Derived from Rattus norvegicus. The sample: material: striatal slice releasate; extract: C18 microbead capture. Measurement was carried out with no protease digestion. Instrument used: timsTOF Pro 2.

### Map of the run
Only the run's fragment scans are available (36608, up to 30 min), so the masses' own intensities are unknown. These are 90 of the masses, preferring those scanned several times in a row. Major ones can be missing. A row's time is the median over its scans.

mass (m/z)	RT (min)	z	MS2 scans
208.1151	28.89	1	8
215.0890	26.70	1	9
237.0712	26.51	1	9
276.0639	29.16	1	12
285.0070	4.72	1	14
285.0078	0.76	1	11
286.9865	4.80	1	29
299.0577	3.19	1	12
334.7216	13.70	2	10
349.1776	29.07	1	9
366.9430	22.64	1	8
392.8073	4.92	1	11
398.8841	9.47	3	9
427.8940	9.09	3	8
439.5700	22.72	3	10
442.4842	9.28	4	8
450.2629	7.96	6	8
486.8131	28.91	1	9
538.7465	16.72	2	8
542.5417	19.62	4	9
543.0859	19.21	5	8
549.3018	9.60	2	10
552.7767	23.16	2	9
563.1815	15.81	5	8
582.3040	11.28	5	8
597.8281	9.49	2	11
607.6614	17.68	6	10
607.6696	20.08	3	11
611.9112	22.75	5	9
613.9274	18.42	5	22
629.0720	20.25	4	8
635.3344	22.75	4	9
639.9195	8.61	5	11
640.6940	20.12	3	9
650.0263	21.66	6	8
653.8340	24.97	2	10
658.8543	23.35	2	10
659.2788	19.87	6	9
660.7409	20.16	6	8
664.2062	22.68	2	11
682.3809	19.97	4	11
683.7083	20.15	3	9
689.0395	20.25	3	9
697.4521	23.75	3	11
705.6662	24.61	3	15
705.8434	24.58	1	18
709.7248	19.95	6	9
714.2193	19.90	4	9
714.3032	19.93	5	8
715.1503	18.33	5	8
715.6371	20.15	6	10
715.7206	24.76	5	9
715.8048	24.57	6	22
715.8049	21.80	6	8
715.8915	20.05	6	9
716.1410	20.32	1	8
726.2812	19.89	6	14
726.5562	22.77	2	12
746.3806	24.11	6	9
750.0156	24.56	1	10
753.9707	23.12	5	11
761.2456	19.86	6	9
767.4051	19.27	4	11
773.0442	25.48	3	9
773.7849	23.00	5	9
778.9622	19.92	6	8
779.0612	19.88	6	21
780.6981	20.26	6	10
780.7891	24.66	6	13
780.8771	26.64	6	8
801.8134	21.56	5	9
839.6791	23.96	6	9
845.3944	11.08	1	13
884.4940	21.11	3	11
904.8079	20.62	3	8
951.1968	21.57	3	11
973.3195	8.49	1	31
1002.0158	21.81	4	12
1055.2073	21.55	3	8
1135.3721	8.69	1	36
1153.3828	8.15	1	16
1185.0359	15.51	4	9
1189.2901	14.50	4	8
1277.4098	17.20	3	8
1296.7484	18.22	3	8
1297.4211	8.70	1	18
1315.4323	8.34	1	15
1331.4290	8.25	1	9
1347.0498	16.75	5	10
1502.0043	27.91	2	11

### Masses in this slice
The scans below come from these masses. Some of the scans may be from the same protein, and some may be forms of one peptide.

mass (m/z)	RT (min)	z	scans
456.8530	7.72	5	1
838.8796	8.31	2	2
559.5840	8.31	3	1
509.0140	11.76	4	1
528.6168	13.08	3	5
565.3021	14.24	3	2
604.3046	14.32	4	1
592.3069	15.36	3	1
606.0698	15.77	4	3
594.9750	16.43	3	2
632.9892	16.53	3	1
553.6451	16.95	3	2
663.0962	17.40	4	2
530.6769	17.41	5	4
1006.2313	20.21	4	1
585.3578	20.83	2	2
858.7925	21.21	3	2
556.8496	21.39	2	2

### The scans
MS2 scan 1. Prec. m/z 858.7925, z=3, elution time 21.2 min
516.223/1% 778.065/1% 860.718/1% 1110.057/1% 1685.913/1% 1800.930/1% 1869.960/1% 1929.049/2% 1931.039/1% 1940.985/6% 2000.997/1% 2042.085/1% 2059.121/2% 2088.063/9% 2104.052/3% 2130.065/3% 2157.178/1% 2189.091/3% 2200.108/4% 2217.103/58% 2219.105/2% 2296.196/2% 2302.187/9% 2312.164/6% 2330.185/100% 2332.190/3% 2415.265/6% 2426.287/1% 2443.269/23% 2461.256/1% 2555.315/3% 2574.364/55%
Peak identities:
| m/z | ion |
|---|---|
| 516.22 | b5 |
| 1685.91 | y15-H2O |
| 1869.96 | b17 |
| 1931.04 | y17 |
| 1940.99 | b18 |
| 2042.09 | y18-NH3 |
| 2059.12 | y18 |
| 2088.06 | b19 |
| 2189.09 | a20 |
| 2200.11 | b20-NH3 |
| 2217.10 | b20 |
| 2302.19 | a21 |
| 2312.16 | b21-H2O |
| 2330.19 | b21 |
| 2415.27 | a22 |
| 2426.29 | b22-NH3 |
| 2443.27 | b22 |
| 2461.26 | y22 |
| 2574.36 | p |
Putative peptide: (ac)-ASSDIQVKELEKRASGQAFELIL [fairly high]

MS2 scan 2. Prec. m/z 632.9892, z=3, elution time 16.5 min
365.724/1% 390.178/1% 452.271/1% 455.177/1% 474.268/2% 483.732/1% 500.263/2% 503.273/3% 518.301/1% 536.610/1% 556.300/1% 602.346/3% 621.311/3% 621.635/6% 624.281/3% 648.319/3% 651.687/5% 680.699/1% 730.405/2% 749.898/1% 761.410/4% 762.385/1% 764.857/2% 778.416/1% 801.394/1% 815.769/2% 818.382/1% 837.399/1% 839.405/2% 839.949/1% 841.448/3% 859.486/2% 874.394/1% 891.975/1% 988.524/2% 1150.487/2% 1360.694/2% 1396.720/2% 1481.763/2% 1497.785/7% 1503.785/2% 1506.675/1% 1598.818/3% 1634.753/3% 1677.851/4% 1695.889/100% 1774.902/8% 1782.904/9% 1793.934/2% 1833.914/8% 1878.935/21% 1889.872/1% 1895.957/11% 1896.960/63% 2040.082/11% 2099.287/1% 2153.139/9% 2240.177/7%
Peak identities:
| m/z | ion |
|---|---|
| 365.72 | y6 2+ |
| 474.27 | int(PTFK) |
| 503.27 | y4 |
| 602.35 | y5 |
| 648.32 | b11 2+ |
| 762.39 | b7 |
| 839.95 | y14-NH3 2+ |
| 841.45 | y7-H2O |
| 859.49 | y7 |
| 891.98 | y15 2+ |
| 988.52 | y8 |
| 1150.49 | b10-NH3 |
| 1497.79 | y12 |
| 1506.68 | b13-NH3 |
| 1598.82 | y13 |
| 1677.85 | y14-H2O |
| 1695.89 | y14 |
| 1782.90 | y15 |
| 1896.96 | p |
Putative peptide: NSPTFKSFEEKVENLK [high]

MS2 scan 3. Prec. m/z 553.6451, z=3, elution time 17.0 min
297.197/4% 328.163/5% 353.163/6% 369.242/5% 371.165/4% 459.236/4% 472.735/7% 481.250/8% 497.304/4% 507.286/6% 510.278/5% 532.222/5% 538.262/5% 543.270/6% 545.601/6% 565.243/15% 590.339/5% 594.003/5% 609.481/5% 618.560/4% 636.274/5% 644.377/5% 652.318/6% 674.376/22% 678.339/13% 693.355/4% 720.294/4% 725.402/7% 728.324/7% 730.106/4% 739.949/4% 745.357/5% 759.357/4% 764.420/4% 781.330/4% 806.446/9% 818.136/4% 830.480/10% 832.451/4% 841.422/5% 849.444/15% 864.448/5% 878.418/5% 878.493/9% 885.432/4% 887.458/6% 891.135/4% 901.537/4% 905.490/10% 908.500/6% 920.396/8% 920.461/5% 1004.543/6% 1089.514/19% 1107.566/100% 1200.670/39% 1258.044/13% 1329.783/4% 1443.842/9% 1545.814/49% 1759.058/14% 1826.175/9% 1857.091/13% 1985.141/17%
Peak identities:
| m/z | ion |
|---|---|
| 353.16 | y4-H2O |
| 371.17 | y4 |
| 565.24 | y6 |
| 674.38 | y13 2+ |
| 678.34 | y7 |
| 739.95 | b14-H2O 2+ |
| 764.42 | y15-H2O 2+ |
| 806.45 | y8 |
| 887.46 | y9-H2O |
| 905.49 | y9 |
| 1004.54 | y10 |
| 1200.67 | y12 |
| 1329.78 | y13-H2O |
| 1545.81 | y15 |
Putative peptide: LPTFPVVVKIGHAHSG [high]

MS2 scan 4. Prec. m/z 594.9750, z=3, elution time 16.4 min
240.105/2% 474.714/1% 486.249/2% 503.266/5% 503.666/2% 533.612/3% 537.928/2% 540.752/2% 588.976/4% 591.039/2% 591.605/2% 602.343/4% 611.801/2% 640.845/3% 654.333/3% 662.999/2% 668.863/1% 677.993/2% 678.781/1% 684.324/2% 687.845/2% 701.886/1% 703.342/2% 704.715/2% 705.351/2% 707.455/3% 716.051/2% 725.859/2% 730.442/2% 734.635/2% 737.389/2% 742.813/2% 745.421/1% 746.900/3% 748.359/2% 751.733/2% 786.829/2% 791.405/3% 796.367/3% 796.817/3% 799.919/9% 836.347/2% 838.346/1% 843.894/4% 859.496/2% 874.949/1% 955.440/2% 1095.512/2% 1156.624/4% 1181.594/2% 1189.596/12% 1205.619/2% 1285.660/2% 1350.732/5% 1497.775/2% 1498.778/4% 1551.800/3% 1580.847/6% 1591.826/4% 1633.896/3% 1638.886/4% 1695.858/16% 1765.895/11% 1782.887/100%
Compared with scan 2, this peptide measures about 114.04 Da lighter. Recurring here: scan 2's y4, y5, y7, y12 and y14.
Peak identities:
| m/z | ion |
|---|---|
| 486.25 | y4-NH3 |
| 503.27 | y4 |
| 533.61 | y13 3+ |
| 588.98 | p-H2O 3+ |
| 602.34 | y5 |
| 611.80 | y10 2+ |
| 640.85 | b11 2+ |
| 705.35 | b12 2+ |
| 730.44 | y6 |
| 791.41 | y13-NH3 2+ |
| 799.92 | y13 2+ |
| 859.50 | y7 |
| 1181.59 | b10 |
| 1205.62 | y10-NH3 |
| 1350.73 | y11 |
| 1497.78 | y12 |
| 1580.85 | y13-H2O |
| 1695.86 | y14 |
Putative peptide: SPTFKSFEEKVENLK [high]

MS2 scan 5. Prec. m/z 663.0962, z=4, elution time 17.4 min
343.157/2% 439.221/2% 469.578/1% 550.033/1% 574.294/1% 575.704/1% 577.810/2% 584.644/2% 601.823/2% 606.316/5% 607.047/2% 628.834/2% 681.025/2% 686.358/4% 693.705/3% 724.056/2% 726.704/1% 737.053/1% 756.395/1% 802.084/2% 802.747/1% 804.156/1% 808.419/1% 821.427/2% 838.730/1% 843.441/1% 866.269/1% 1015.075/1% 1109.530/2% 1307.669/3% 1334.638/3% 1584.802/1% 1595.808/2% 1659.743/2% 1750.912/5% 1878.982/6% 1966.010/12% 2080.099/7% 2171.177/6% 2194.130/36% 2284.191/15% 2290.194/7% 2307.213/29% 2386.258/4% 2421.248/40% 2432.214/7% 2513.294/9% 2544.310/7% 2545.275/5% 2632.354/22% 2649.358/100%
Peak identities:
| m/z | ion |
|---|---|
| 343.16 | b3 |
| 601.82 | b10 2+ |
| 693.71 | y18 3+ |
| 1109.53 | y10 |
| 1334.64 | y12 |
| 1878.98 | y16 |
| 1966.01 | y17 |
| 2194.13 | y19 |
| 2290.19 | y20-NH3 |
| 2307.21 | y20 |
| 2421.25 | y21 |
| 2649.36 | p |
Putative peptide: DLNLDLSKFRLPQPSSGRESPRH [fairly high]

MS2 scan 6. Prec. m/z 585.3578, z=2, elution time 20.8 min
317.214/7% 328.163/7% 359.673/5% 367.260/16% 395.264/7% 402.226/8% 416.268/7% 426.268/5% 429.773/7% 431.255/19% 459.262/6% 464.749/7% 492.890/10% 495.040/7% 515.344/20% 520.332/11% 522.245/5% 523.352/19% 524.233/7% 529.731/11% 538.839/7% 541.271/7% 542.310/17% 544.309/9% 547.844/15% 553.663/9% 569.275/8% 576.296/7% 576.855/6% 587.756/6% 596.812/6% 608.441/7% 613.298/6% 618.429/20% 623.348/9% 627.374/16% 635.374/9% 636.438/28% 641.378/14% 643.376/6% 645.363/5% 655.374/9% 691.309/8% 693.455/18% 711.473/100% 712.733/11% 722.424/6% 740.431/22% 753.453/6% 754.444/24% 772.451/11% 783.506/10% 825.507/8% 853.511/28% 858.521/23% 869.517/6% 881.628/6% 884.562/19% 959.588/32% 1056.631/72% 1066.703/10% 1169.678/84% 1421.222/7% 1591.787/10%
Peak identities:
| m/z | ion |
|---|---|
| 317.21 | y3 |
| 395.26 | int(PVVV) |
| 429.77 | y8 2+ |
| 431.26 | a4 |
| 459.26 | b4 |
| 515.34 | y5 |
| 523.35 | int(PVVVK) |
| 538.84 | b10-H2O 2+ |
| 547.84 | b10 2+ |
| 576.86 | p-NH3 2+ |
| 627.37 | a6 |
| 636.44 | int(PVVVKI) |
| 655.37 | b6 |
| 711.47 | y7 |
| 754.44 | b7 |
| 825.51 | a8 |
| 853.51 | b8 |
| 858.52 | y8 |
| 959.59 | y9 |
| 1056.63 | y10 |
Putative peptide: LPTFPVVVKIG [high]

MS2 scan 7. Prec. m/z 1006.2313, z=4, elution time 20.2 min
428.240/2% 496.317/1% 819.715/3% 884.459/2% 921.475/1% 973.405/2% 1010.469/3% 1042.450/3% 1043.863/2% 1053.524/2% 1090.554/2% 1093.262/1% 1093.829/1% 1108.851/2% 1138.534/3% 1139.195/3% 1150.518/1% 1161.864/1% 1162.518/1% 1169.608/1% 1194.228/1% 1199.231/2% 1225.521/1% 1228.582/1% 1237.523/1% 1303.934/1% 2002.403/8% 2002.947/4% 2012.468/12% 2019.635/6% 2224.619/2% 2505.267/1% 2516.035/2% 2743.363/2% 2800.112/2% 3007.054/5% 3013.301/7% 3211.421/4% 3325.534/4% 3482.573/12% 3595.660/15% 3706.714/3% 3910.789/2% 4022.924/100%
Peak identities: no ion series assigned
Putative peptide: none found

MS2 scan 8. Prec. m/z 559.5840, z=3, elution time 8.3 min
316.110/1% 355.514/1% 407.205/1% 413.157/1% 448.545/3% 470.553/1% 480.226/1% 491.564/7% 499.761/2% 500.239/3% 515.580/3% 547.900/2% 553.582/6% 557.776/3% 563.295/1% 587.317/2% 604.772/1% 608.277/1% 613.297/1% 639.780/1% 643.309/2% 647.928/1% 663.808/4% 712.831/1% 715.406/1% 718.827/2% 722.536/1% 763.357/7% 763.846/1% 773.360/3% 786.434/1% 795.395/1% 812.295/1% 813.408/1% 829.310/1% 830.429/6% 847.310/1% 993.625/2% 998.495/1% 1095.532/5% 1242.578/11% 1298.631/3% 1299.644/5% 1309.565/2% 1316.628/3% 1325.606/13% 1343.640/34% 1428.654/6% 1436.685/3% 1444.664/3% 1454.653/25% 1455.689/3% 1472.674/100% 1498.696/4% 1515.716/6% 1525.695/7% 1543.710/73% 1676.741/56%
Peak identities:
| m/z | ion |
|---|---|
| 316.11 | y3-H2O |
| 407.21 | b7-NH3 2+ |
| 413.16 | int(PADE) |
| 499.76 | b9 2+ |
| 553.58 | p-H2O 3+ |
| 587.32 | b5 |
| 613.30 | b11-NH3 2+ |
| 663.81 | b12-NH3 2+ |
| 715.41 | b6 |
| 763.36 | b14-H2O 2+ |
| 763.85 | b14-NH3 2+ |
| 813.41 | b7-NH3 |
| 829.31 | y8-H2O |
| 830.43 | b7 |
| 847.31 | y8 |
| 998.50 | b9 |
| 1095.53 | b10-H2O |
| 1242.58 | b11 |
| 1325.61 | b12-H2O |
| 1343.64 | b12 |
| 1444.66 | a13 |
| 1454.65 | b13-H2O |
| 1455.69 | b13-NH3 |
| 1472.67 | b13 |
| 1515.72 | a14 |
| 1525.70 | b14-H2O |
| 1543.71 | b14 |
| 1676.74 | p |
Putative peptide: KNKESKDPADETEAD [high]

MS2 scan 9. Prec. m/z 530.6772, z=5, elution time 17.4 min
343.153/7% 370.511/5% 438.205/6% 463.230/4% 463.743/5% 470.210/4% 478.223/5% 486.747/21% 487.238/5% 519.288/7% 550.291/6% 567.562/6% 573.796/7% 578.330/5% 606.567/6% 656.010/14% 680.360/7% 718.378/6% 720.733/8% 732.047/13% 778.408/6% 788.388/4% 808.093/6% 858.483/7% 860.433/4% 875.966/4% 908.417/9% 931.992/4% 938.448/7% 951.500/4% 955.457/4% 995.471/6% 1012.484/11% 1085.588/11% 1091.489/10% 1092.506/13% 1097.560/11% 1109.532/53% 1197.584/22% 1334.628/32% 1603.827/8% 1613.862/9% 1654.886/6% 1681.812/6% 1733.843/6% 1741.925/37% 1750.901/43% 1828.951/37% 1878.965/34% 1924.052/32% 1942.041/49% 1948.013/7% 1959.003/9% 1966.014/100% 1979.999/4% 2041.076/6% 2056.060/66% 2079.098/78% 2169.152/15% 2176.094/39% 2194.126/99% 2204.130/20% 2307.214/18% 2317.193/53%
The same neutral mass as scan 5, in a different charge state and at about the same time. Shared peaks include that scan's b3, y10, y12, y16, y17, y19 and y20.
Peak identities:
| m/z | ion |
|---|---|
| 343.15 | b3 |
| 370.51 | y10 3+ |
| 463.23 | y8 2+ |
| 656.01 | y17 3+ |
| 732.05 | y19 3+ |
| 875.97 | y15 2+ |
| 908.42 | y8-NH3 |
| 995.47 | y9-NH3 |
| 1012.48 | y9 |
| 1092.51 | y10-NH3 |
| 1097.56 | y19 2+ |
| 1109.53 | y10 |
| 1334.63 | y12 |
| 1603.83 | y14 |
| 1733.84 | y15-NH3 |
| 1750.90 | y15 |
| 1878.97 | y16 |
| 1948.01 | y17-H2O |
| 1966.01 | y17 |
| 2079.10 | y18 |
| 2176.09 | y19-H2O |
| 2194.13 | y19 |
| 2307.21 | y20 |
Putative peptide: DLNLDLSKFRLPQPSSGRESPRH [high]

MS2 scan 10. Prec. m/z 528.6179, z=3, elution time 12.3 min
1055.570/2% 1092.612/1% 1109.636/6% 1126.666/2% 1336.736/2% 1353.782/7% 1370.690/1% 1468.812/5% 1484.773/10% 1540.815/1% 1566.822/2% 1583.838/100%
Peak identities: no ion series assigned
Putative peptide: no reliable match

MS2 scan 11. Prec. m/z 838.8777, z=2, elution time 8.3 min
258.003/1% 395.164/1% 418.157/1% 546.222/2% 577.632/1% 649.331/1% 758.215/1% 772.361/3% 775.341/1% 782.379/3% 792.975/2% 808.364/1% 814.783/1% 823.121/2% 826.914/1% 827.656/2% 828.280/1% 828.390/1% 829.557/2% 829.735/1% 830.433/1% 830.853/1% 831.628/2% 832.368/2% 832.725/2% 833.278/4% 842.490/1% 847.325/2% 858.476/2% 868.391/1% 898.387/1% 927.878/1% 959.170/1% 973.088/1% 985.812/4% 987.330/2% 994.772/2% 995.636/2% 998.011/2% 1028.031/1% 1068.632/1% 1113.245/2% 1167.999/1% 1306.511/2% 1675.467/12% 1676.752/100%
Peak identities:
| m/z | ion |
|---|---|
| 546.22 | y5-H2O |
| 772.36 | b14 2+ |
| 830.43 | b7 |
| 847.33 | y8 |
| 1306.51 | y12 |
| 1676.75 | p |
Putative peptide: KNKESKDPADETEAD [low]

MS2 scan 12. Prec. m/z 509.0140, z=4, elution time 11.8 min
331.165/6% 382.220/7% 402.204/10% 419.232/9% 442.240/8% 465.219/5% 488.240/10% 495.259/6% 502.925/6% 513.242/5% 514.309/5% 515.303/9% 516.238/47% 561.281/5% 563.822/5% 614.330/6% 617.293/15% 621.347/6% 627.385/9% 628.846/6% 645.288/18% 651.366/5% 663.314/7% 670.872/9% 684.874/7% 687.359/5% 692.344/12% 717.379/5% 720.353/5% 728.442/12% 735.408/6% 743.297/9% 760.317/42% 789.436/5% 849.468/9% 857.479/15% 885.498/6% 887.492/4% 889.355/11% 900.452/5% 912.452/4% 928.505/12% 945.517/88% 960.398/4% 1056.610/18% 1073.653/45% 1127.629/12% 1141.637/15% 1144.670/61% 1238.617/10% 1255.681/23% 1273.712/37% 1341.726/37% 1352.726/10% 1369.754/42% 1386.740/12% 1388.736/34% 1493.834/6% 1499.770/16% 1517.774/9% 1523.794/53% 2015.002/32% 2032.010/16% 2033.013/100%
Peak identities:
| m/z | ion |
|---|---|
| 331.17 | b3 |
| 382.22 | y10 3+ |
| 402.20 | b4 |
| 514.31 | y4-NH3 |
| 516.24 | b5 |
| 563.82 | y10-H2O 2+ |
| 617.29 | a6 |
| 627.39 | y5-NH3 |
| 628.85 | y11-NH3 2+ |
| 645.29 | b6 |
| 728.44 | y6-NH3 |
| 743.30 | b7-NH3 |
| 760.32 | b7 |
| 857.48 | y7-NH3 |
| 889.36 | b8 |
| 928.51 | y8-NH3 |
| 945.52 | y8 |
| 960.40 | b9 |
| 1056.61 | y9-NH3 |
| 1073.65 | y9 |
| 1127.63 | y10-NH3 |
| 1144.67 | y10 |
| 1255.68 | y11-H2O |
| 1273.71 | y11 |
| 1388.74 | y12 |
| 1499.77 | y13-H2O |
| 1517.77 | y13 |
| 2033.01 | p |
Putative peptide: RSSANEDEAKAETIRSLR [fairly high]

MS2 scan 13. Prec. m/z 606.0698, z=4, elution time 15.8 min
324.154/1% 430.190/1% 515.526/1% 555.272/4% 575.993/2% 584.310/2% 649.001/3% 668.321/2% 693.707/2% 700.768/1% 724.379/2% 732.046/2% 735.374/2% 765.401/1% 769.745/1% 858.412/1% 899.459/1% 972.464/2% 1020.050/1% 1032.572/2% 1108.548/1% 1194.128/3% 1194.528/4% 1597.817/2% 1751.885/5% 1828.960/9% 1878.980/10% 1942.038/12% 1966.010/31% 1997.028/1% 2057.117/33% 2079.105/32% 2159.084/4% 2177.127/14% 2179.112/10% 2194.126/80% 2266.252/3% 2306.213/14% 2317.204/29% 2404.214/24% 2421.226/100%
Relative to scan 9, this peptide measures about 228.10 Da lighter. Recurring here: scan 9's y16, y17, y18, y19 and y19 3+.
Peak identities:
| m/z | ion |
|---|---|
| 555.27 | y10 2+ |
| 584.31 | y15 3+ |
| 693.71 | y18 3+ |
| 724.38 | y13 2+ |
| 732.05 | y19 3+ |
| 769.75 | y20 3+ |
| 1878.98 | y16 |
| 1966.01 | y17 |
| 2079.11 | y18 |
| 2177.13 | y19-NH3 |
| 2194.13 | y19 |
Putative peptide: NLDLSKFRLPQPSSGRESPRH [fairly high]

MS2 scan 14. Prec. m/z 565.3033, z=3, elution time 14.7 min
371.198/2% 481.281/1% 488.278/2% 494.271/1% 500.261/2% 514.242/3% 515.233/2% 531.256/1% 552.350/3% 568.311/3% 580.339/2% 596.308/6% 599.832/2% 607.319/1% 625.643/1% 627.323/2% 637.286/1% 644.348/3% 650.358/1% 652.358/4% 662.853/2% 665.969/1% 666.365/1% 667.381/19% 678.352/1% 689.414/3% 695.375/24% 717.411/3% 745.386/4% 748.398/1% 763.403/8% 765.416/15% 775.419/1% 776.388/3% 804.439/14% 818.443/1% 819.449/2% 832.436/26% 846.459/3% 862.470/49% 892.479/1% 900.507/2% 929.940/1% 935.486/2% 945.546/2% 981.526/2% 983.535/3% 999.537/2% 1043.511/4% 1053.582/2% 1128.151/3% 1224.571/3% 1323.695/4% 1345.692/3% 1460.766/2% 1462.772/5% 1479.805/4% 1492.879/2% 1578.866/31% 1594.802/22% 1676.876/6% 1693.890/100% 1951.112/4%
Peak identities:
| m/z | ion |
|---|---|
| 371.20 | b3 |
| 481.28 | int(VRPQ) |
| 500.26 | y8 2+ |
| 531.26 | int(PNYR) |
| 568.31 | a5 |
| 596.31 | b5 |
| 644.35 | int(PNYRI) |
| 667.38 | a6 |
| 678.35 | b6-NH3 |
| 695.38 | b6 |
| 745.39 | int(PNYRIT) |
| 748.40 | y6-NH3 |
| 765.42 | y6 |
| 804.44 | a7 |
| 832.44 | b7 |
| 862.47 | y7 |
| 981.53 | y8-H2O |
| 999.54 | y8 |
| 1043.51 | b9 |
| 1323.70 | y11 |
| 1462.77 | y12-NH3 |
| 1479.81 | y12 |
| 1578.87 | y13 |
| 1693.89 | p |
Putative peptide: DVRPQVHPNYRITV [high]

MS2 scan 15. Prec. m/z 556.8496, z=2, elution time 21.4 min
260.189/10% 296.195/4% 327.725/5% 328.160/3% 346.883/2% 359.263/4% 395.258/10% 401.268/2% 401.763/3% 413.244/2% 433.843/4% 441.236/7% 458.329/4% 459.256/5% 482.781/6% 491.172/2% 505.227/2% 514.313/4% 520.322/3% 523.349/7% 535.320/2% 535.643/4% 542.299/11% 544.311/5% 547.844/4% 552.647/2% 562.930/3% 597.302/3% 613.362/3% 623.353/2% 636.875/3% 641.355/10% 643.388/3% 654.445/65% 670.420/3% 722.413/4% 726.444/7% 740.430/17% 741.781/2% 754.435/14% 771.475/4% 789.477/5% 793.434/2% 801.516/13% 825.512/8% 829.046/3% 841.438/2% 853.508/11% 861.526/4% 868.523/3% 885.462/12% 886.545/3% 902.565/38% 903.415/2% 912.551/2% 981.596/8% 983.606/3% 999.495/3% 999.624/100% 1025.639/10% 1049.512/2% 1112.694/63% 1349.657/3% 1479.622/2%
Compared with scan 6, this peptide measures about 57.02 Da lighter. Recurring here: scan 6's b4, b7 and b8. Shifted by that mass, divided by the ion's charge: scan 6's y5 to 458.33 (y4 here), y7 to 654.45 (y6 here), y8 to 801.52 (y7 here), y8 2+ to 401.27 (y7 2+ here), y9 to 902.57 (y8 here).
Peak identities:
| m/z | ion |
|---|---|
| 260.19 | y2 |
| 296.20 | int(PVV) |
| 327.73 | y6 2+ |
| 359.26 | y3 |
| 395.26 | int(PVVV) |
| 401.27 | y7 2+ |
| 441.24 | b4-H2O |
| 458.33 | y4 |
| 459.26 | b4 |
| 482.78 | b9-NH3 2+ |
| 523.35 | int(PVVVK) |
| 542.30 | int(PTFPV) |
| 547.84 | p-H2O 2+ |
| 641.36 | int(PTFPVV) |
| 654.45 | y6 |
| 726.44 | a7 |
| 754.44 | b7 |
| 801.52 | y7 |
| 825.51 | a8 |
| 853.51 | b8 |
| 902.57 | y8 |
| 981.60 | b9 |
| 999.62 | y9 |
| 1112.69 | p |
Putative peptide: LPTFPVVVKI [high]

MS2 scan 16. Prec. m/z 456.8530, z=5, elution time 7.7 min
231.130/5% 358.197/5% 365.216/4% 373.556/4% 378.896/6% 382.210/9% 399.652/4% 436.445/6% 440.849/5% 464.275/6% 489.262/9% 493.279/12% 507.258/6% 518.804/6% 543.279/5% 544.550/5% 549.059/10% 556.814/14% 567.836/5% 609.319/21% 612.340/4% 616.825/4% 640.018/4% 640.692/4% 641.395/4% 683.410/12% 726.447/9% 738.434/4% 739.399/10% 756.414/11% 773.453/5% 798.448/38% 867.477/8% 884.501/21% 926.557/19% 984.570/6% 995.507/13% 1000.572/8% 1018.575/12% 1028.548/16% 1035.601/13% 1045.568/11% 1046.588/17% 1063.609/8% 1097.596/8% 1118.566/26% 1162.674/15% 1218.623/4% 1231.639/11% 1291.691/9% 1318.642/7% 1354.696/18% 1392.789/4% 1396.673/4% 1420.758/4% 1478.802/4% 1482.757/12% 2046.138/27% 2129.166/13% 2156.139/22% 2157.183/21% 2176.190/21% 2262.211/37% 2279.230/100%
Peak identities:
| m/z | ion |
|---|---|
| 507.26 | b12 3+ |
| 609.32 | y10 2+ |
| 640.02 | b15 3+ |
| 683.41 | b5 |
| 798.45 | b6 |
| 926.56 | b7 |
| 1035.60 | a8 |
| 1045.57 | b8-H2O |
| 1046.59 | b8-NH3 |
| 1063.61 | b8 |
| 1118.57 | y9 |
| 1162.67 | b9 |
| 1291.69 | b10 |
| 1354.70 | y11 |
| 1420.76 | b11 |
| 1482.76 | y12 |
| 2046.14 | b16 |
| 2157.18 | b17-H2O |
Putative peptide: RLREKDKHVEEVRKNKES [high]

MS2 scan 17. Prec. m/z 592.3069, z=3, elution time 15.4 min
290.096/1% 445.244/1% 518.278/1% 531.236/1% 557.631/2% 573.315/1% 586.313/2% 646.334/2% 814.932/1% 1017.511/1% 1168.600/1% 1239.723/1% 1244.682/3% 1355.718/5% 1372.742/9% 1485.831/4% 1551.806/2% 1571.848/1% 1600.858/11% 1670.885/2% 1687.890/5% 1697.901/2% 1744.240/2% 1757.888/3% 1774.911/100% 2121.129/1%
Peak identities:
| m/z | ion |
|---|---|
| 290.10 | b3 |
| 518.28 | y5 |
| 531.24 | b5 |
| 573.32 | y10 2+ |
| 586.31 | p-H2O 3+ |
| 814.93 | b15 2+ |
| 1017.51 | y9 |
| 1244.68 | y11 |
| 1355.72 | y12-NH3 |
| 1372.74 | y12 |
| 1485.83 | y13 |
| 1571.85 | b14 |
| 1600.86 | y14 |
| 1670.89 | y15-NH3 |
| 1687.89 | y15 |
| 1774.91 | p |
Putative peptide: SSDIQVKELEKRASGQ [high]

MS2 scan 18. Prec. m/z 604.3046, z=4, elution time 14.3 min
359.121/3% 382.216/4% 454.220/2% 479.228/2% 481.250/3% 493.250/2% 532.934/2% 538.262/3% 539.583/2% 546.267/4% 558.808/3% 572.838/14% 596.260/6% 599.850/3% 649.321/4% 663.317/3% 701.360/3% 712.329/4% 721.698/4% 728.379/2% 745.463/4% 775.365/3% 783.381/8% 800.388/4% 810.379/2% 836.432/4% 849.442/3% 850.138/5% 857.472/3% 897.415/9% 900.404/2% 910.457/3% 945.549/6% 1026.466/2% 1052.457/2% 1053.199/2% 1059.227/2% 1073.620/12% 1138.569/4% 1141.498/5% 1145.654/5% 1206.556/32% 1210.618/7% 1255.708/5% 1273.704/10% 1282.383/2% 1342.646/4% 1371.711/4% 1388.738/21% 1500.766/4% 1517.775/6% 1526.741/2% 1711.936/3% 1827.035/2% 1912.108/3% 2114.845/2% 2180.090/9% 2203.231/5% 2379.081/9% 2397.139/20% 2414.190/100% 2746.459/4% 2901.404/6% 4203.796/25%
Against scan 12, this peptide measures about 381.16 Da heavier. Recurring here: that scan's y10 3+, y11, y12 and y13. Shifted by that mass: scan 12's b3 to 712.33 (b6 here), b4 to 783.38 (b7 here), b5 to 897.42 (b8 here), b6 to 1026.47 (b9 here), b7 to 1141.50 (b10 here).
Peak identities:
| m/z | ion |
|---|---|
| 359.12 | int(NED) |
| 382.22 | y10 3+ |
| 538.26 | b4 |
| 572.84 | y10 2+ |
| 712.33 | b6 |
| 745.46 | y6 |
| 783.38 | b7 |
| 857.47 | y7-NH3 |
| 897.42 | b8 |
| 945.55 | y8 |
| 1026.47 | b9 |
| 1073.62 | y9 |
| 1141.50 | b10 |
| 1255.71 | y11-H2O |
| 1273.70 | y11 |
| 1371.71 | y12-NH3 |
| 1388.74 | y12 |
| 1500.77 | y13-NH3 |
| 1517.78 | y13 |
| 2180.09 | y19 |
| 2414.19 | p |
Putative peptide: SFFRSSANEDEAKAETIRSLR [high]

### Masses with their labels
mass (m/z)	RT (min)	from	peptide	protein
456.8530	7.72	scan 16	RLREKDKHVEEVRKNKES	Stmn1
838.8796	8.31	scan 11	KNKESKDPADETEAD (uncertain)	Stmn1, if the peptide is right
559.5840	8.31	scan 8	KNKESKDPADETEAD	Stmn1
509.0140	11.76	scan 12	RSSANEDEAKAETIRSLR	Syn2
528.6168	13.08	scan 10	unknown	-
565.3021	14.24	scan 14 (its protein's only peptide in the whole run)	DVRPQVHPNYRITV	Atp6v1g2 (rests on one peptide)
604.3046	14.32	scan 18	SFFRSSANEDEAKAETIRSLR	Syn2
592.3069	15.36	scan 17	SSDIQVKELEKRASGQ	Stmn1
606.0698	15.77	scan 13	NLDLSKFRLPQPSSGRESPRH	Ndufv3
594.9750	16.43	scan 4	SPTFKSFEEKVENLK	Tpd52
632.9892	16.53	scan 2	NSPTFKSFEEKVENLK	Tpd52
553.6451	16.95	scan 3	LPTFPVVVKIGHAHSG	Syn2
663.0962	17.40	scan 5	DLNLDLSKFRLPQPSSGRESPRH	Ndufv3
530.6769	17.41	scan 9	DLNLDLSKFRLPQPSSGRESPRH	Ndufv3
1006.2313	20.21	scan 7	unknown	-
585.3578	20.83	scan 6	LPTFPVVVKIG	Syn2
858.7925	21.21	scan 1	(ac)-ASSDIQVKELEKRASGQAFELIL	Stmn1
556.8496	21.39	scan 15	LPTFPVVVKI	Syn2

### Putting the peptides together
- Scans 1, 8, 16 and 17: 4 peptides of Stathmin (Stmn1, P13668). These scans cover residues 2-24 and 122-149 of its 149 residues. Scan 11 may belong here too.
- Scans 2 and 4: 2 peptides of Tumor protein D52 (Tpd52, A0ABK0LBP7). These scans cover residues 291-306 of its 346 residues.
- Scans 3, 6, 12, 15 and 18: 5 peptides of Synapsin-2 (Syn2, Q63537). These scans cover residues 262-277 and 557-577 of its 586 residues.
- Scans 5, 9 and 13: 2 peptides of NADH dehydrogenase [ubiquinone] flavoprotein 3, mitochondrial (Ndufv3, Q6PCU8). These scans cover residues 86-108 of its 108 residues.